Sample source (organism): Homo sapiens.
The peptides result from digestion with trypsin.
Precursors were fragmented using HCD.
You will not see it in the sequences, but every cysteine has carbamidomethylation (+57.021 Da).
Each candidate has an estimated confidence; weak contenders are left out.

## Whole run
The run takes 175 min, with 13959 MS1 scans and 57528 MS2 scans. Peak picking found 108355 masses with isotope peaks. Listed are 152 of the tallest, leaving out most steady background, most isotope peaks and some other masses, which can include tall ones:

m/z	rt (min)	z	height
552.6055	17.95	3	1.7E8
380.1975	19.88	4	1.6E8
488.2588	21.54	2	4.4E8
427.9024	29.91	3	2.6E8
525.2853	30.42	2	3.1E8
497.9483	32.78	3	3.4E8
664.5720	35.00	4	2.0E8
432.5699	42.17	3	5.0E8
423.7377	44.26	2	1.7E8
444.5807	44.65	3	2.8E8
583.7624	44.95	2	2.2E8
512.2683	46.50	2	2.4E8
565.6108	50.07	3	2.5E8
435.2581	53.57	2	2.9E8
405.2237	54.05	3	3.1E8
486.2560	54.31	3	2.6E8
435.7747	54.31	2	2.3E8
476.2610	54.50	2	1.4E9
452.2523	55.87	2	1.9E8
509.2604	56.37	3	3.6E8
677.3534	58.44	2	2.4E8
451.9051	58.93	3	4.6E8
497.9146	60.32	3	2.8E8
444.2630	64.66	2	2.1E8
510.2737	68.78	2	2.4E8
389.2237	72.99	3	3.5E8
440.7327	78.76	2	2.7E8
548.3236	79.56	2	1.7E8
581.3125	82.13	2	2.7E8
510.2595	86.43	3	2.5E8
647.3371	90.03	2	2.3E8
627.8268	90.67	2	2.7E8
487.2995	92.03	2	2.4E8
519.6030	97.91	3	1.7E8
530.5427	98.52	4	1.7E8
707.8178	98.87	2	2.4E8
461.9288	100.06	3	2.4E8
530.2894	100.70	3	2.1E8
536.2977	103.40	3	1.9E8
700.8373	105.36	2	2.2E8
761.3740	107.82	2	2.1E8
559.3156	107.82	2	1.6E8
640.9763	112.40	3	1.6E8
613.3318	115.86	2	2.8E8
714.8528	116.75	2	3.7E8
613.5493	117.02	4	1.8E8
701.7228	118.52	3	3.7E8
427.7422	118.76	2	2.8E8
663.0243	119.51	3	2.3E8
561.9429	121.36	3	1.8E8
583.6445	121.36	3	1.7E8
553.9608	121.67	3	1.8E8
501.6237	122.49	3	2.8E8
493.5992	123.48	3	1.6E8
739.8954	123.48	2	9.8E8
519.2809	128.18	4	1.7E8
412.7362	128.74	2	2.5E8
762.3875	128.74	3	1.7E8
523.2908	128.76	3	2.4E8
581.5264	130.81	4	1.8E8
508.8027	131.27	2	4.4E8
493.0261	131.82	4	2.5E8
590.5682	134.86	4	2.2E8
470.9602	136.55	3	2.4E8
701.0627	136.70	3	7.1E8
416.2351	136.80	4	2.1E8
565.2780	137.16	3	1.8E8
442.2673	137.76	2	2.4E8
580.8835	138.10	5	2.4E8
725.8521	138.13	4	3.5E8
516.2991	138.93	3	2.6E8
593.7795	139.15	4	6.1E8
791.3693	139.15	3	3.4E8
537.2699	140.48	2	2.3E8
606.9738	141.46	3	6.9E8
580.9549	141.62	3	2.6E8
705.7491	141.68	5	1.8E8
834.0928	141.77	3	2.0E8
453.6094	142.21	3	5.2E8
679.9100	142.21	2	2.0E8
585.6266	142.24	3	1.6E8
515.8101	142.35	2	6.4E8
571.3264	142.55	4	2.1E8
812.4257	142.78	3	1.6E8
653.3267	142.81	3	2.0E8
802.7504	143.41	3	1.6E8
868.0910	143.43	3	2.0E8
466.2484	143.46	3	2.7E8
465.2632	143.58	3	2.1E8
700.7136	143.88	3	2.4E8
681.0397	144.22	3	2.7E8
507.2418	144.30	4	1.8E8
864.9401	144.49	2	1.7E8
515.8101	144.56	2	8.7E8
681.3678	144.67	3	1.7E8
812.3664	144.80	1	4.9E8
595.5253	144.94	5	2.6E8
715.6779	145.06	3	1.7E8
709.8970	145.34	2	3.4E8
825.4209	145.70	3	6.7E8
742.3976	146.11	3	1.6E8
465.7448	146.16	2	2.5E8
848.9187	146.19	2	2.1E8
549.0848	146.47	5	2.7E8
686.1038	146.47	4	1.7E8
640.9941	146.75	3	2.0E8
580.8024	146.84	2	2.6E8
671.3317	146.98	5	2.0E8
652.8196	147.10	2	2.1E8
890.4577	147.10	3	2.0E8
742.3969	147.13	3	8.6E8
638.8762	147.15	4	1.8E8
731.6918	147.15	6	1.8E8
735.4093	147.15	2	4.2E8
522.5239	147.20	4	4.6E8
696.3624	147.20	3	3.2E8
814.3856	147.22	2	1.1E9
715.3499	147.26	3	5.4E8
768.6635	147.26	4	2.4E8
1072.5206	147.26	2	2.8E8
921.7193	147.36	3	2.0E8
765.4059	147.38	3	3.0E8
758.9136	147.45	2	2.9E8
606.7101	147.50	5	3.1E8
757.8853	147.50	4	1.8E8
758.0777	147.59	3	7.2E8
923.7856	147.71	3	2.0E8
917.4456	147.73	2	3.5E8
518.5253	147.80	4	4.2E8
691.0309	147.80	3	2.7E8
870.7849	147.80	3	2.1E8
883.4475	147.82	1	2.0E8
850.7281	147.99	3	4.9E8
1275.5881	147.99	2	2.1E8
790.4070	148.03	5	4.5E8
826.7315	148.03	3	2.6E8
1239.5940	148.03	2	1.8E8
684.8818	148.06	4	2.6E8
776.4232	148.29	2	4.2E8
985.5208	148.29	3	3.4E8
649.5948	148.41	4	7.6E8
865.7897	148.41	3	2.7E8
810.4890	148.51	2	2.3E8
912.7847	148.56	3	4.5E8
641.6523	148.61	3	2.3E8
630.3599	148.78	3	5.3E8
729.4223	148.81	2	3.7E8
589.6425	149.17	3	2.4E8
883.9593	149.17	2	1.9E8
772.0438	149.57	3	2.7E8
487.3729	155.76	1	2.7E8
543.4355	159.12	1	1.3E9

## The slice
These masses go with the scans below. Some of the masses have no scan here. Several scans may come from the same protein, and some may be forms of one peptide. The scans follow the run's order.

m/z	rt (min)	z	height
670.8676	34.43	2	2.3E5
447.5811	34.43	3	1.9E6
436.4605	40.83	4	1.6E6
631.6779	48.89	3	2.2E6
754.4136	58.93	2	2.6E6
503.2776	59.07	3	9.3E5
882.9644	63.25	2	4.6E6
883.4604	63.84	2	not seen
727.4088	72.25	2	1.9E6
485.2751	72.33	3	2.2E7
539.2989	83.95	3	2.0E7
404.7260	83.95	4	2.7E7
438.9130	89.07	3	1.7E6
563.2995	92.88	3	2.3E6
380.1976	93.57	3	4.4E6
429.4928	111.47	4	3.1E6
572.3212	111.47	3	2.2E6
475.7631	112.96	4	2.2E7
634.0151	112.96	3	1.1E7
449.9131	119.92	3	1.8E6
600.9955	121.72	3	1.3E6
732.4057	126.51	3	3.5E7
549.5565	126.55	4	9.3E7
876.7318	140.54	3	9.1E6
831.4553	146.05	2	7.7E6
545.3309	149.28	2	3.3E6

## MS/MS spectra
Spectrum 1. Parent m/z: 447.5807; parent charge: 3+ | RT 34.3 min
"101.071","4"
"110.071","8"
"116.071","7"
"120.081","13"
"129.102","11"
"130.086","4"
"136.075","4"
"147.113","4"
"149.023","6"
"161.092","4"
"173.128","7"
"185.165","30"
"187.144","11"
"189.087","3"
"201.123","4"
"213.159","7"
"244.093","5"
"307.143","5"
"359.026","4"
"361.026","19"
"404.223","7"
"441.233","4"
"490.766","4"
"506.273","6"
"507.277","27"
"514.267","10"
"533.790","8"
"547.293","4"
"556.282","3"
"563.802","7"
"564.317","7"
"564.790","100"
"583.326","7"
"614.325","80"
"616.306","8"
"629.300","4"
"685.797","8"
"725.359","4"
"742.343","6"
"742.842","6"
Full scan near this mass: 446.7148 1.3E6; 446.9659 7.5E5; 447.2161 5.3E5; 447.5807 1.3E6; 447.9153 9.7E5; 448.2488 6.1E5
Top hit: IVDQIRPDRQT
Match probability: 99%
From: Probable ATP-dependent RNA helicase DDX5 (DDX5, P17844) (or a close relative)
Labelled peaks: immonium Q = 101.071; a2+ = 185.165; b2+ = 213.159; DQ internal = 244.093; y3+ = 404.223; y8++ = 507.277; y9-NH3++ = 556.282; y9++ = 564.790; y10++ = 614.325; y5+ = 616.306

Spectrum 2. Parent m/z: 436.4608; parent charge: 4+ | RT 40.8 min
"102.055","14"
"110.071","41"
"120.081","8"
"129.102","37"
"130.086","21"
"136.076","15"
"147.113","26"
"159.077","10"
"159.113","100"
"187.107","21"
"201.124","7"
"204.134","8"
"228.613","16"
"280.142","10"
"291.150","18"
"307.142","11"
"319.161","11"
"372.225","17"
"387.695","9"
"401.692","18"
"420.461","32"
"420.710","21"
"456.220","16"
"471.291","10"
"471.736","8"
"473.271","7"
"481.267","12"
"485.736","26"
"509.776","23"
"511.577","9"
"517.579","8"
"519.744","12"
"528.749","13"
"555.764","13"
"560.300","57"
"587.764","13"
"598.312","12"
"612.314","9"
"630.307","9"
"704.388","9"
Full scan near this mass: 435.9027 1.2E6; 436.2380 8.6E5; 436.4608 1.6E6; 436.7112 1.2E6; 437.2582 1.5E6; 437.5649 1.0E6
Top hit: MRRDGWPAM(ox)GIHGDK
Match probability: 99%
From: Probable ATP-dependent RNA helicase DDX5 (DDX5, P17844)
Labelled peaks: immonium H = 110.071; y1-H2O+ = 129.102; y1-NH3+ = 130.086; y1+ = 147.113; y4++ = 228.613; b4++ = 280.142; y3+ = 319.161; b6++ = 401.692; precursor-CH4SO++++ = 420.461; precursor-CH4SO++++ 13C = 420.710; y4+ = 456.220; b8++ = 485.736; b10++ = 587.764

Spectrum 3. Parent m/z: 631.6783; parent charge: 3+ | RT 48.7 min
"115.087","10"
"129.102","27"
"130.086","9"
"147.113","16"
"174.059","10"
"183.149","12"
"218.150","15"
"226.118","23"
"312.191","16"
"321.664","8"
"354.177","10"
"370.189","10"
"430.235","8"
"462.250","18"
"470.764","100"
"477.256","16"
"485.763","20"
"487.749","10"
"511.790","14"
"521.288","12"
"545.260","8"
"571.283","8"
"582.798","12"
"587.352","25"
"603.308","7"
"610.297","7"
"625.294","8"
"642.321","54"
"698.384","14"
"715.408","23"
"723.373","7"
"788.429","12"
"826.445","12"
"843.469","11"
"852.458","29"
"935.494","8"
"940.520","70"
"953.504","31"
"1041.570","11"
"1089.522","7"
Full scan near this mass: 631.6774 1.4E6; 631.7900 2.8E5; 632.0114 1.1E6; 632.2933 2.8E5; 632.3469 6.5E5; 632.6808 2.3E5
Top hit: KEQGQAPITPQQGQALAK
Match probability: 99%
From: Rho-related GTP-binding protein RhoG (RHOG, P84095)
Labelled peaks: y1-H2O+ = 129.102; y1-NH3+ = 130.086; y1+ = 147.113; y2+ = 218.150; PQ internal = 226.118; PIT internal = 312.191; b6++ = 321.664; PQQ internal = 354.177; b7++ = 370.189; y9-NH3++ = 462.250; y9++ = 470.764; b9++ = 477.256; y10++ = 521.288; b5+ = 571.283; y6+ = 587.352; PQQGQA internal = 610.297; b6-NH3+ = 625.294; b6+ = 642.321; y7-NH3+ = 698.384; y7+ = 715.408; y8-NH3+ = 826.445; y8+ = 843.469; b8+ = 852.458; b9-H2O+ = 935.494; y9+ = 940.520; b9+ = 953.504; y10+ = 1041.570

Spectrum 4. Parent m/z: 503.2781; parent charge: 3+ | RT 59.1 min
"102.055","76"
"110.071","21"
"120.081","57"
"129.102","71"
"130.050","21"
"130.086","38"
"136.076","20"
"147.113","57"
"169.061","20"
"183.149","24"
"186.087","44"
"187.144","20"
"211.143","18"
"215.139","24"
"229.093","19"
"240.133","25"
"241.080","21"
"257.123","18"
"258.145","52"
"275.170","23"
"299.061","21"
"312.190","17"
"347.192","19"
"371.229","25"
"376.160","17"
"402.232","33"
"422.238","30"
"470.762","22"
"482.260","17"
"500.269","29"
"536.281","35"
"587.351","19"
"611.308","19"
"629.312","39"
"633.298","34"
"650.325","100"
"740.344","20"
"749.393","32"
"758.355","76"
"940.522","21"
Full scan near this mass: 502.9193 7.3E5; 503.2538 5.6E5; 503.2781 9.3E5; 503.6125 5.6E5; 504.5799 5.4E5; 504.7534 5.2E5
Compared with scan 3, this peptide measures about 385.20 Da lighter. Shared peaks include that scan's y1+, y6+, y9+ and y9++. Shifted by that mass: that scan's b5+ to 186.087 (b2+ here), b6+ to 257.123 (b3+ here).
Top hit: GQAPITPQQGQALAK
Match probability: 90%
From: Rho-related GTP-binding protein RhoG (RHOG, P84095)
Labelled peaks: y1-H2O+ = 129.102; y1-NH3+ = 130.086; y1+ = 147.113; b2-NH3+ = 169.061; b2+ = 186.087; b3+ = 257.123; PIT internal = 312.190; y8++ = 422.238; y9++ = 470.762; y6+ = 587.351; y9+ = 940.522

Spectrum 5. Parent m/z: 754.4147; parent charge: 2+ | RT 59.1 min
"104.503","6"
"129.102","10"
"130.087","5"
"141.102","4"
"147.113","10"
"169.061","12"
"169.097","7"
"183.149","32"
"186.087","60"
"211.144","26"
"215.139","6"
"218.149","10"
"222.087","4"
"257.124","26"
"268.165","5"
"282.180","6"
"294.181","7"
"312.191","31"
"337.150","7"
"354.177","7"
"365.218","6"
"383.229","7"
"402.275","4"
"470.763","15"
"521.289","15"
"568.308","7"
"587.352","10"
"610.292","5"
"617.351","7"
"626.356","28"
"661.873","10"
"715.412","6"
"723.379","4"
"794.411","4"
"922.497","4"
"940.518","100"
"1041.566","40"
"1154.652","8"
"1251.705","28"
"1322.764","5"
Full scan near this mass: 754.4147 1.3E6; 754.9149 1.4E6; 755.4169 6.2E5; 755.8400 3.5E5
The same neutral mass as scan 4, in a different charge state and at about the same time. Recurring here: scan 4's b2+, b3+, y1+, y6+, y9+ and y9++.
Top hit: GQAPITPQQGQALAK
Match probability: 99%
From: Rho-related GTP-binding protein RhoG (RHOG, P84095)
Labelled peaks: y1-H2O+ = 129.102; y1-NH3+ = 130.087; AP-CO internal = 141.102; y1+ = 147.113; b2-NH3+ = 169.061; AP internal = 169.097; PI-CO internal = 183.149; b2+ = 186.087; PI internal = 211.144; IT internal = 215.139; y2+ = 218.149; b3+ = 257.124; API internal = 282.180; PIT-H2O internal = 294.181; PIT internal = 312.191; b4-NH3+ = 337.150; b4+ = 354.177; APIT internal = 383.229; y4+ = 402.275; y9++ = 470.763; y10++ = 521.289; b6+ = 568.308; y6+ = 587.352; PQQGQA internal = 610.292; y12-H2O++ = 617.351; y12++ = 626.356; y13++ = 661.873; y7+ = 715.412; y9+ = 940.518; y10+ = 1041.566; y11+ = 1154.652; y12+ = 1251.705

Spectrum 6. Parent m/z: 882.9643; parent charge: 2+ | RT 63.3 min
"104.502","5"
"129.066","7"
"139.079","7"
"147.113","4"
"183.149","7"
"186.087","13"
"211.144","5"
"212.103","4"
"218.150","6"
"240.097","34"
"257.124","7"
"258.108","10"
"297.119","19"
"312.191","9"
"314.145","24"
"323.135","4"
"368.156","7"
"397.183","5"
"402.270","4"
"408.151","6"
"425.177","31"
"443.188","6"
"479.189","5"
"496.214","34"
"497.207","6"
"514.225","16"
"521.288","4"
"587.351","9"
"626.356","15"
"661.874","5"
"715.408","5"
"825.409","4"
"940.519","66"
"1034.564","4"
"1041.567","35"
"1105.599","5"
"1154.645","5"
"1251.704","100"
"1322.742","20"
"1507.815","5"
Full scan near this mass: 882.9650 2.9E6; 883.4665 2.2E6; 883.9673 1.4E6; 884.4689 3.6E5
Against scan 3, this peptide measures about 128.10 Da lighter. Shared peaks include that scan's y1+, y2+, y6+, y7+, y9+, y10+ and y10++. Shifted by that mass: scan 3's b5+ to 443.188 (b4+ here), b6+ to 514.225 (b5+ here), b9+ to 825.409 (b8+ here).
Top hit: EQGQAPITPQQGQALAK
Match probability: 99%
From: Rho-related GTP-binding protein RhoG (RHOG, P84095)
Labelled peaks: y1+ = 147.113; PI-CO internal = 183.149; QG internal = 186.087; PI internal = 211.144; y2+ = 218.150; b2-H2O+ = 240.097; QQ internal = 257.124; b2+ = 258.108; b3-H2O+ = 297.119; PIT internal = 312.191; QGQ internal = 314.145; y4+ = 402.270; b4-H2O+ = 425.177; b4+ = 443.188; b5-H2O+ = 496.214; b5+ = 514.225; y10++ = 521.288; y6+ = 587.351; y12++ = 626.356; y13++ = 661.874; y7+ = 715.408; b8+ = 825.409; y9+ = 940.519; y10+ = 1041.567; y11+ = 1154.645; y12+ = 1251.704; y13+ = 1322.742; y15+ = 1507.815

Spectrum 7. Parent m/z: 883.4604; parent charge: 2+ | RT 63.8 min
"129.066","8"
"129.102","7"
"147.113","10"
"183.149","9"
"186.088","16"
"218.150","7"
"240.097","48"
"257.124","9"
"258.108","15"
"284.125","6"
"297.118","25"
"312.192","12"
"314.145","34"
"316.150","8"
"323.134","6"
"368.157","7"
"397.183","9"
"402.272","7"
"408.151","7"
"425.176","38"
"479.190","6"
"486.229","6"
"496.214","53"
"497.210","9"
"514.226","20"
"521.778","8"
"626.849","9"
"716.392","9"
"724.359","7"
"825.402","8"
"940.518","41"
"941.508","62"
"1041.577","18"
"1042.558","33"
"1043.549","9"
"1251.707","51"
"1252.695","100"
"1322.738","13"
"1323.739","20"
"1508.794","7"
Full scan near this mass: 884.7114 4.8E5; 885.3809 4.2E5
Relative to scan 6, the neutral mass is about 0.99 Da heavier. Shared peaks include that scan's b2+, b5+, b8+, y1+, y2+ and y4+. Shifted by that mass, divided by the ion's charge: scan 6's y7+ to 716.392, y9+ to 941.508, y10+ to 1042.558, y10++ to 521.778, y12+ to 1252.695.
Top hit: EQGQAPITPQQGQ(deam)ALAK
Match probability: 55%
Alternatives: EQGQAPITPQQ(deam)GQALAK - 40%
Too few site-determining ions to place the modification firmly.
From: Rho-related GTP-binding protein RhoG (RHOG, P84095)
Labelled peaks (best match): y1-H2O+ = 129.102; y1+ = 147.113; QG internal = 186.088; y2+ = 218.150; b2-H2O+ = 240.097; QQ internal = 257.124; b2+ = 258.108; b3-H2O+ = 297.118; PIT internal = 312.192; QGQ internal = 314.145; y4+ = 402.272; b4-H2O+ = 425.176; a5+ = 486.229; b5-H2O+ = 496.214; b5+ = 514.226; y10++ = 521.778; y12++ = 626.849; y7+ = 716.392; b7+ = 724.359; b8+ = 825.402; y9+ = 941.508; y10+ = 1042.558; y12+ = 1252.695; y13+ = 1323.739; y15+ = 1508.794

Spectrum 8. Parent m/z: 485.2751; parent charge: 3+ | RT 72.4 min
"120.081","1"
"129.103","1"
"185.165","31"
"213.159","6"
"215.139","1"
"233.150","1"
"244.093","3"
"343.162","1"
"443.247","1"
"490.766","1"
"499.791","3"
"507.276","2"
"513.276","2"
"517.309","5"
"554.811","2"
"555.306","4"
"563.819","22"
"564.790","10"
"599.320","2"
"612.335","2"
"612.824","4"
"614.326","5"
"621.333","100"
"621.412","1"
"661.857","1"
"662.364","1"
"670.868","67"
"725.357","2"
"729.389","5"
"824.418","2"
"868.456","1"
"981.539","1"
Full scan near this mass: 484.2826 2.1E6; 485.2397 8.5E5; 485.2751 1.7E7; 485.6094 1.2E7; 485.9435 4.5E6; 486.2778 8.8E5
Relative to scan 1, the neutral mass is about 113.08 Da heavier. The peaks in common include scan 1's b2+. Moved by the same mass, divided by the ion's charge: scan 1's y3+ to 517.309 (y4+ here), y5+ to 729.389 (y6+ here), y8++ to 563.819 (y9++ here), y9++ to 621.333 (y10++ here), y10++ to 670.868 (y11++ here).
Top hit: IVDQIRPDRQTL
Match probability: 99%
From: Probable ATP-dependent RNA helicase DDX5 (DDX5, P17844) (or a close relative)
Labelled peaks: a2+ = 185.165; b2+ = 213.159; y2-H2O+ = 215.139; y2+ = 233.150; DQ internal = 244.093; VDQ internal = 343.162; y7++ = 443.247; y8++ = 499.791; DQIR internal = 513.276; y4+ = 517.309; y9-H2O++ = 554.811; y9-NH3++ = 555.306; y9++ = 563.819; y10-NH3++ = 612.824; y5-H2O+ = 614.326; y10++ = 621.333; b11++ = 661.857; b11++ 13C = 662.364; y11++ = 670.868; y6+ = 729.389; y7-NH3+ = 868.456; y8-NH3+ = 981.539

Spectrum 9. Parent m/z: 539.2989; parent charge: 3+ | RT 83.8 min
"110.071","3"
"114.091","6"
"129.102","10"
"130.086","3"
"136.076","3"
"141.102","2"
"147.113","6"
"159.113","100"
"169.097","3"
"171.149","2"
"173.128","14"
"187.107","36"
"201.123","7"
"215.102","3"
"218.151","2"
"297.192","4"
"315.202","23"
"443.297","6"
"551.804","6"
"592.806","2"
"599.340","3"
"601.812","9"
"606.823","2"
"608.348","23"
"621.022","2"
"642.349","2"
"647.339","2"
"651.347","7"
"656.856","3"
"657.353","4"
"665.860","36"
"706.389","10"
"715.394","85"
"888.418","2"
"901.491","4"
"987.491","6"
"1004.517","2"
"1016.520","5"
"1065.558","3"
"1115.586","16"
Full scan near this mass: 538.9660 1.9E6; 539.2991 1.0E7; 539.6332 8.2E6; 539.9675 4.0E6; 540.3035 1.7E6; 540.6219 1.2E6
Top hit: SVVDLTCRLEKPAK
Match probability: 99%
From: Glyceraldehyde-3-phosphate dehydrogenase (GAPDH, P04406)
Labelled peaks: y1-H2O+ = 129.102; y1-NH3+ = 130.086; y1+ = 147.113; a2+ = 159.113; b2-H2O+ = 169.097; b2+ = 187.107; y2-NH3+ = 201.123; VD internal = 215.102; y2+ = 218.151; y3-H2O+ = 297.192; y3+ = 315.202; y4+ = 443.297; y9++ = 551.804; y10-H2O++ = 599.340; y10++ = 608.348; b11++ = 651.347; y11-H2O++ = 656.856; y11-NH3++ = 657.353; y11++ = 665.860; y12-H2O++ = 706.389; y12++ = 715.394

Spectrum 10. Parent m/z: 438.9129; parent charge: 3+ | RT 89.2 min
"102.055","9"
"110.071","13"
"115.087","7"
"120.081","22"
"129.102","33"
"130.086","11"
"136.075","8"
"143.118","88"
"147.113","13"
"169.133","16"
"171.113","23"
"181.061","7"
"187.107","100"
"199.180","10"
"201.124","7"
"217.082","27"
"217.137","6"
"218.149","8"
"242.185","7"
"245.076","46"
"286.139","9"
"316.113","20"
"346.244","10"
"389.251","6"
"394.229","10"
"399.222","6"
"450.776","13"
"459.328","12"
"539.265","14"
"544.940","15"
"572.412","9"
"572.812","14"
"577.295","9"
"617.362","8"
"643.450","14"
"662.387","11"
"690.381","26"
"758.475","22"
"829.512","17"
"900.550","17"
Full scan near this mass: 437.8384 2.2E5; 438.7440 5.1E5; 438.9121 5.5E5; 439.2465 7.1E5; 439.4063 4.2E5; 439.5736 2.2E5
Top hit: AVDEAADALLKAK
Match probability: 99%
From: MICOS complex subunit MIC60 (IMMT, Q16891)
Labelled peaks: immonium E = 102.055; y1-H2O+ = 129.102; y1-NH3+ = 130.086; a2+ = 143.118; y1+ = 147.113; b2+ = 171.113; y2-NH3+ = 201.124; y2+ = 218.149; b3+ = 286.139; DEA internal = 316.113; y3+ = 346.244; y9++ = 450.776; y4+ = 459.328; y5+ = 572.412; y11++ = 572.812; y6+ = 643.450; y7+ = 758.475; y8+ = 829.512; y9+ = 900.550

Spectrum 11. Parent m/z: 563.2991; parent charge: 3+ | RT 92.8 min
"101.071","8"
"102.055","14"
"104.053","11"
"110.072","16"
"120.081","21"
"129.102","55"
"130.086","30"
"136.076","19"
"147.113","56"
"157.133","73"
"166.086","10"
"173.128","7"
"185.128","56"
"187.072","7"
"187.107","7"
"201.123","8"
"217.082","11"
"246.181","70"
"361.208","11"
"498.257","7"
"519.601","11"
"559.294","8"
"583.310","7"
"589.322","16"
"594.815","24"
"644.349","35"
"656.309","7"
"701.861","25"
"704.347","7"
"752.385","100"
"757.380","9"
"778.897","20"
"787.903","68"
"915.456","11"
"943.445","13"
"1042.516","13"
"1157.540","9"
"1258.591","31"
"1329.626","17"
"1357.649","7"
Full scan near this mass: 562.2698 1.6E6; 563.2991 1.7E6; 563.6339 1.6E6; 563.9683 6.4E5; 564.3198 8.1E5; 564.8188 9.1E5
Top hit: IATDVASRGLDVEDVK
Match probability: 99%
From: Probable ATP-dependent RNA helicase DDX5 (DDX5, P17844) (or a close relative)
Labelled peaks: immonium E = 102.055; y1-H2O+ = 129.102; y1-NH3+ = 130.086; y1+ = 147.113; a2+ = 157.133; b2+ = 185.128; TD internal = 217.082; y2+ = 246.181; y3+ = 361.208; y10++ = 559.294; y5+ = 589.322; y11++ = 594.815; y12++ = 644.349; y13++ = 701.861; y6+ = 704.347; y14++ = 752.385; y15-H2O++ = 778.897; y15++ = 787.903

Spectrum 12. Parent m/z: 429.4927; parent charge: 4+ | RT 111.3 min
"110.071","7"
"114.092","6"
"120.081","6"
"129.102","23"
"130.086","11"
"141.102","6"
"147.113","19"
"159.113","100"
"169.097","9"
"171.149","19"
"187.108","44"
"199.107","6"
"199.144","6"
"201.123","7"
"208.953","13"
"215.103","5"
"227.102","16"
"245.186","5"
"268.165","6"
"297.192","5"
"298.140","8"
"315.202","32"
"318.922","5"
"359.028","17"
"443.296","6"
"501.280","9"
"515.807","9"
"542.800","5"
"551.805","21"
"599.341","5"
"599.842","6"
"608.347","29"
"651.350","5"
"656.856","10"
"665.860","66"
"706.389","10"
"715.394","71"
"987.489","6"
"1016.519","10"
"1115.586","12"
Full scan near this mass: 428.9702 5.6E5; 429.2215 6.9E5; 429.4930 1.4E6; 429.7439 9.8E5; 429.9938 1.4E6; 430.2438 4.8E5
Relative to scan 9, this peptide measures about 99.07 Da heavier. The peaks in common include scan 9's y1+, y3+, y4+, y9++, y10++, y11++ and y12++.
Top hit: VSVVDLTCRLEKPAK
Match probability: 99%
From: Glyceraldehyde-3-phosphate dehydrogenase (GAPDH, P04406)
Labelled peaks: y1-H2O+ = 129.102; y1-NH3+ = 130.086; y1+ = 147.113; a2+ = 159.113; b2-H2O+ = 169.097; VV-CO internal = 171.149; b2+ = 187.108; VV internal = 199.144; y2-NH3+ = 201.123; VD internal = 215.103; b3-H2O+ = 268.165; y3-H2O+ = 297.192; y3+ = 315.202; y4+ = 443.296; y8++ = 501.280; y9-H2O++ = 542.800; y9++ = 551.805; y10-H2O++ = 599.341; y10-H2O++ 13C = 599.842; y10++ = 608.347; y11-H2O++ = 656.856; y11++ = 665.860; y12-H2O++ = 706.389; y12++ = 715.394

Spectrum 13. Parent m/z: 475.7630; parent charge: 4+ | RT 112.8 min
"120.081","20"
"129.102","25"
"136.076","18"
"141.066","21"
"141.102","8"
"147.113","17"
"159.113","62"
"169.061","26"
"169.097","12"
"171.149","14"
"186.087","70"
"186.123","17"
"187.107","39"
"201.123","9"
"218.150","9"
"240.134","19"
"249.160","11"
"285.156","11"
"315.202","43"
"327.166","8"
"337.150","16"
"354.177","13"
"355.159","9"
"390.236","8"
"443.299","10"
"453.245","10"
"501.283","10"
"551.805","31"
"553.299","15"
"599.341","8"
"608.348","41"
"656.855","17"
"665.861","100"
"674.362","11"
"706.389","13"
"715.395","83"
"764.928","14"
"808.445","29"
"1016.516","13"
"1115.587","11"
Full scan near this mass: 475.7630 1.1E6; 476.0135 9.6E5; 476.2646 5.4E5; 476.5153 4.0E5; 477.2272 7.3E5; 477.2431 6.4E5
Relative to scan 12, this peptide measures about 185.08 Da heavier. Recurring here: scan 12's y1+, y3+, y4+, y8++, y9++, y10++, y11++ and y12++.
Top hit: ANVSVVDLTCRLEKPAK
Match probability: 99%
From: Glyceraldehyde-3-phosphate dehydrogenase (GAPDH, P04406)
Labelled peaks: y1-H2O+ = 129.102; PA-CO internal = 141.102; y1+ = 147.113; VS-CO internal = 159.113; b2-NH3+ = 169.061; PA internal = 169.097; b2+ = 186.087; VS internal = 187.107; y2-NH3+ = 201.123; y2+ = 218.150; b3+ = 285.156; y3+ = 315.202; b4-H2O+ = 354.177; b4-NH3+ = 355.159; y4+ = 443.299; b5-H2O+ = 453.245; y8++ = 501.283; y9++ = 551.805; b6-NH3+ = 553.299; y10-H2O++ = 599.341; y10++ = 608.348; y11-H2O++ = 656.855; y11++ = 665.861; y12-H2O++ = 706.389; y12++ = 715.395; y13++ = 764.928; y14++ = 808.445

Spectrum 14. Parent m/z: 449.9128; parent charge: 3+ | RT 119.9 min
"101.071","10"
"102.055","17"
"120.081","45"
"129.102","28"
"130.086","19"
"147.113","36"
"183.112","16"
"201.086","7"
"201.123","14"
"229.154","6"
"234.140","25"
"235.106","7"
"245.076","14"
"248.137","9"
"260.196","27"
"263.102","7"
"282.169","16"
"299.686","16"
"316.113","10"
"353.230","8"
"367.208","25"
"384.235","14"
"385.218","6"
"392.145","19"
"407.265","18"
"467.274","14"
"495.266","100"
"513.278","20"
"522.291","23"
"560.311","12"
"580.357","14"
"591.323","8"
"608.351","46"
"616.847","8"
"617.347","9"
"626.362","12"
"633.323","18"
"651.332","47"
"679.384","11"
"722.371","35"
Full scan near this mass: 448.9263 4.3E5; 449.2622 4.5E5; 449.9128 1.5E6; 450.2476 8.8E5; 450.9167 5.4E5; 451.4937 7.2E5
Top hit: EVRQLAEDFLK
Match probability: 99%
From: Probable ATP-dependent RNA helicase DDX5 (DDX5, P17844)
Labelled peaks: immonium Q = 101.071; a1+ = 102.055; immonium F = 120.081; y1-H2O+ = 129.102; y1-NH3+ = 130.086; y1+ = 147.113; AE internal = 201.086; a2+ = 201.123; DF-CO internal = 235.106; ED internal = 245.076; b4-H2O++ = 248.137; y2+ = 260.196; DF internal = 263.102; AED internal = 316.113; b3-H2O+ = 367.208; VRQ internal = 384.235; b3+ = 385.218; EDF internal = 392.145; y3+ = 407.265; b4-H2O+ = 495.266; b4+ = 513.278; y4+ = 522.291; y9++ = 560.311; b5-H2O+ = 608.351; b5+ = 626.362; y5-H2O+ = 633.323; y5+ = 651.332; b6-H2O+ = 679.384; y6+ = 722.371

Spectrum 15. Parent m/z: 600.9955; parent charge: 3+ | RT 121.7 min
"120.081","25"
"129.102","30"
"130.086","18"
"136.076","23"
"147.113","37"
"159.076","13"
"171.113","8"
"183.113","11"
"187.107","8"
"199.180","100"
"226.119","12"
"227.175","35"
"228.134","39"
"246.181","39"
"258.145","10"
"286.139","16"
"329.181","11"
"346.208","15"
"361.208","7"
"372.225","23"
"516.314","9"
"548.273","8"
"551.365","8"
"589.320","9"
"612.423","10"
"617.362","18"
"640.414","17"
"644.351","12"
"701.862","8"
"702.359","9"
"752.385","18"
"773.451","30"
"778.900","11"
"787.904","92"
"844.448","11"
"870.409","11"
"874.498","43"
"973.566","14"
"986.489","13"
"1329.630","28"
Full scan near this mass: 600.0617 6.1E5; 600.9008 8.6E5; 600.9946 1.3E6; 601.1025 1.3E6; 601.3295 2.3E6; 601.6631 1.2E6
Against scan 11, this peptide measures about 113.09 Da heavier. The peaks in common include that scan's y1+, y2+, y3+, y5+, y12++, y13++, y14++ and y15++.
Top hit: LIATDVASRGLDVEDVK
Match probability: 99%
From: Probable ATP-dependent RNA helicase DDX5 (DDX5, P17844) (or a close relative)
Labelled peaks: y1-H2O+ = 129.102; y1-NH3+ = 130.086; y1+ = 147.113; AS internal = 159.076; VA internal = 171.113; a2+ = 199.180; b2+ = 227.175; y2+ = 246.181; VAS internal = 258.145; DVA internal = 286.139; y3+ = 361.208; y5+ = 589.320; y12++ = 644.351; y13++ = 701.862; y13++ 13C = 702.359; y14++ = 752.385; y15-H2O++ = 778.900; y15++ = 787.904; y16++ = 844.448

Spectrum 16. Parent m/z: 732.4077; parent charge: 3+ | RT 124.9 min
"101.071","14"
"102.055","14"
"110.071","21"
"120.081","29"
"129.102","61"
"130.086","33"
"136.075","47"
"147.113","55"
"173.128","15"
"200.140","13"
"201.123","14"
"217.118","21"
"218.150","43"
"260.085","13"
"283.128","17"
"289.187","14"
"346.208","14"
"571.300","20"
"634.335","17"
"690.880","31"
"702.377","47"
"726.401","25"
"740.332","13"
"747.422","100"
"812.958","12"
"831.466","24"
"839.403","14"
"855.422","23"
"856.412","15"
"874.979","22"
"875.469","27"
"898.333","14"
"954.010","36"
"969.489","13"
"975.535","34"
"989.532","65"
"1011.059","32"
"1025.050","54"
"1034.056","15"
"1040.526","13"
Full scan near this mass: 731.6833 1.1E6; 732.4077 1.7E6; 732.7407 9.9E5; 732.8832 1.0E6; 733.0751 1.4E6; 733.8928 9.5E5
Top hit: LWRDGRGALQNIIPASTGAAK
Match probability: 99%
From: Glyceraldehyde-3-phosphate dehydrogenase (GAPDH, P04406)
Labelled peaks: immonium Q = 101.071; y1-H2O+ = 129.102; y1-NH3+ = 130.086; y1+ = 147.113; y2-H2O+ = 200.140; y2-NH3+ = 201.123; y2+ = 218.150; y3+ = 289.187; y4+ = 346.208; b4+ = 571.300; b11++ = 634.335; b12++ = 690.880; y8+ = 702.377; precursor-H2O+++ = 726.401; b13++ = 747.422; y17++ = 812.958; b15++ = 831.466; b16++ = 874.979; b18++ = 954.010; b19++ = 989.532; b20++ = 1025.050

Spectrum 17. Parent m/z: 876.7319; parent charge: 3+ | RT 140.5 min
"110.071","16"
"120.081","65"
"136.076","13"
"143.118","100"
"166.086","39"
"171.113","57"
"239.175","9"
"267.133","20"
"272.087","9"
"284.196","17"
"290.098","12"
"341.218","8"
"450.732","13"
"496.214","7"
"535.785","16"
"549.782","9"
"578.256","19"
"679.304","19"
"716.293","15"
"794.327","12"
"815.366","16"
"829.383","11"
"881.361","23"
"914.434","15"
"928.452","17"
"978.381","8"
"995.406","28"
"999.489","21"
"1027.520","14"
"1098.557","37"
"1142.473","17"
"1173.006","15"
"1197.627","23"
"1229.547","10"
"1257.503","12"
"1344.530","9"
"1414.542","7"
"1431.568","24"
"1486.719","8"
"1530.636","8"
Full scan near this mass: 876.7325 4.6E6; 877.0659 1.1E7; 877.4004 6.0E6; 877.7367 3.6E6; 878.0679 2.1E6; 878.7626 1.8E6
Top hit: GILGYTEHQVVSSDFNSDTHSSTF
Match probability: 99%
From: Glyceraldehyde-3-phosphate dehydrogenase (GAPDH, P04406)
Labelled peaks: immonium H = 110.071; immonium F = 120.081; immonium Y = 136.076; a2+ = 143.118; y1+ = 166.086; b2+ = 171.113; y2+ = 267.133; SSD-H2O internal = 272.087; b3+ = 284.196; SSD internal = 290.098; b4+ = 341.218; TEHQ internal = 496.214; b10++ = 549.782; y5+ = 578.256; y6+ = 679.304; y13++ = 716.293; y7+ = 794.327; y8+ = 881.361; y9-NH3+ = 978.381; y9+ = 995.406; b9+ = 999.489; b10+ = 1098.557; y10+ = 1142.473; y21++ = 1173.006; b11+ = 1197.627; y22++ = 1229.547; y11+ = 1257.503; y12+ = 1344.530; y13-NH3+ = 1414.542; y13+ = 1431.568; b14+ = 1486.719; y14+ = 1530.636

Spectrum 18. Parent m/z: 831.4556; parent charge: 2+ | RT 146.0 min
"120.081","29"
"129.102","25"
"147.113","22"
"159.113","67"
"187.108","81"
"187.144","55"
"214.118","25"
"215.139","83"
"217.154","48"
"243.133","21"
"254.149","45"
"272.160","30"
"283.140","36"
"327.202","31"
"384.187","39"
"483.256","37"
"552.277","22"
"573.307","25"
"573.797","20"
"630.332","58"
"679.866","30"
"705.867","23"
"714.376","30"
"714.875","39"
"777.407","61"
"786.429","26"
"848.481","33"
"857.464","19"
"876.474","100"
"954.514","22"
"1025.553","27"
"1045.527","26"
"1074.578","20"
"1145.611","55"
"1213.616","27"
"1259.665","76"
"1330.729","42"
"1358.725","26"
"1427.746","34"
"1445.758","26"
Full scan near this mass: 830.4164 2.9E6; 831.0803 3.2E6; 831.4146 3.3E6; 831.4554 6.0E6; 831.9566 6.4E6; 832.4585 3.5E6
Top hit: LTGMAFRVPTANVSVV
Match probability: 99%
From: Glyceraldehyde-3-phosphate dehydrogenase (GAPDH, P04406)
Labelled peaks: immonium F = 120.081; VS-CO internal = 159.113; VS internal = 187.108; a2+ = 187.144; NV internal = 214.118; b2+ = 215.139; y2+ = 217.154; b3-H2O+ = 254.149; b3+ = 272.160; PTAN internal = 384.187; PTANV internal = 483.256; b11++ = 573.307; b12++ = 630.332; b13++ = 679.866; b14-H2O++ = 714.376; b14-NH3++ = 714.875; b7+ = 777.407; y8+ = 786.429; a8+ = 848.481; b8+ = 876.474; b10+ = 1074.578; b11+ = 1145.611; b12+ = 1259.665; a13+ = 1330.729; b13+ = 1358.725; b14-H2O+ = 1427.746; b14+ = 1445.758

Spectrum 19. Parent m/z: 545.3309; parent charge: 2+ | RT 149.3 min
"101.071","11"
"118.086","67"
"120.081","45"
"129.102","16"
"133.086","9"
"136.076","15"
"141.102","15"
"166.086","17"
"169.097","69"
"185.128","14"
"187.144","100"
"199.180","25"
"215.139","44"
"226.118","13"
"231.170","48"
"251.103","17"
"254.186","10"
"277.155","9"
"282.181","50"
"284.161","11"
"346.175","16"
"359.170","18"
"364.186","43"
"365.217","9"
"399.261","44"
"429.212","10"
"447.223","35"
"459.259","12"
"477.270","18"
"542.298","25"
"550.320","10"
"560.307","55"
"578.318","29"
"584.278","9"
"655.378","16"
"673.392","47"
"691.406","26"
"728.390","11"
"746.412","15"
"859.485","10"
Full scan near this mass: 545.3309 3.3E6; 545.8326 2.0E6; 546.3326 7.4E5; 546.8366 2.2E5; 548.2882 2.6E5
Top hit: TLSYLLPAIV
Match probability: 99%
From: Probable ATP-dependent RNA helicase DDX5 (DDX5, P17844)
Labelled peaks: y1+ = 118.086; immonium Y = 136.076; PA-CO internal = 141.102; PA internal = 169.097; AI internal = 185.128; a2+ = 187.144; b2+ = 215.139; y2+ = 231.170; SY internal = 251.103; YL internal = 277.155; LPA internal = 282.181; b3-H2O+ = 284.161; LSY-H2O internal = 346.175; LSY internal = 364.186; y4+ = 399.261; b4-H2O+ = 447.223; LSYL internal = 477.270; a5+ = 550.320; b5-H2O+ = 560.307; b5+ = 578.318; b6-H2O+ = 673.392; b6+ = 691.406; b8+ = 859.485

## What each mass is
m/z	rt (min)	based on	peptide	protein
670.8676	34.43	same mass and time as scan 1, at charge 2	IVDQIRPDRQT	DDX5 (or a close relative)
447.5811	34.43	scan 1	IVDQIRPDRQT	DDX5 (or a close relative)
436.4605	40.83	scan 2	MRRDGWPAM(ox)GIHGDK	DDX5
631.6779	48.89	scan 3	KEQGQAPITPQQGQALAK	RHOG
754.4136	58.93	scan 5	GQAPITPQQGQALAK	RHOG
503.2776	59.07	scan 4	GQAPITPQQGQALAK	RHOG
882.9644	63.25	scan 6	EQGQAPITPQQGQALAK	RHOG
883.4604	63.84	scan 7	EQGQAPITPQQGQ(deam)ALAK (site uncertain)	RHOG
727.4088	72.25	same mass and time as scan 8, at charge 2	IVDQIRPDRQTL	DDX5 (or a close relative)
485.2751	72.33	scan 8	IVDQIRPDRQTL	DDX5 (or a close relative)
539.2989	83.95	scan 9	SVVDLTCRLEKPAK	GAPDH
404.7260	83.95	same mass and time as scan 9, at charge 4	SVVDLTCRLEKPAK	GAPDH
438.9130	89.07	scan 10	AVDEAADALLKAK	IMMT
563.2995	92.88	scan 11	IATDVASRGLDVEDVK	DDX5 (or a close relative)
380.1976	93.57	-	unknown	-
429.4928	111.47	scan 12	VSVVDLTCRLEKPAK	GAPDH
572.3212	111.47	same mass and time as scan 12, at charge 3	VSVVDLTCRLEKPAK	GAPDH
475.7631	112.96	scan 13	ANVSVVDLTCRLEKPAK	GAPDH
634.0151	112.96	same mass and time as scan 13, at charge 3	ANVSVVDLTCRLEKPAK	GAPDH
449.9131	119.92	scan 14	EVRQLAEDFLK	DDX5
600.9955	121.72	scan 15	LIATDVASRGLDVEDVK	DDX5 (or a close relative)
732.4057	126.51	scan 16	LWRDGRGALQNIIPASTGAAK	GAPDH
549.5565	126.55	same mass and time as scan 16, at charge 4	LWRDGRGALQNIIPASTGAAK	GAPDH
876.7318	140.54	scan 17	GILGYTEHQVVSSDFNSDTHSSTF	GAPDH
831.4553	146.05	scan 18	LTGMAFRVPTANVSVV	GAPDH
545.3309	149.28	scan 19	TLSYLLPAIV	DDX5

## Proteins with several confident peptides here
- Scans 1, 2, 8, 11, 14, 15 and 19: 7 peptides of Probable ATP-dependent RNA helicase DDX5 (DDX5, P17844). These scans cover residues 145-154, 265-276, 285-295, 361-375 and 395-411 of its 614 residues. 4 of the peptides could also come from a close relative.
- Scans 3, 4, 5, 6 and 7: 3 peptides of Rho-related GTP-binding protein RhoG (RHOG, P84095). These scans cover residues 130-147 of its 191 residues.
- Scans 9, 12, 13, 16, 17 and 18: 6 peptides of Glyceraldehyde-3-phosphate dehydrogenase (GAPDH, P04406). These scans cover residues 195-215, 228-254 and 272-295 of its 335 residues.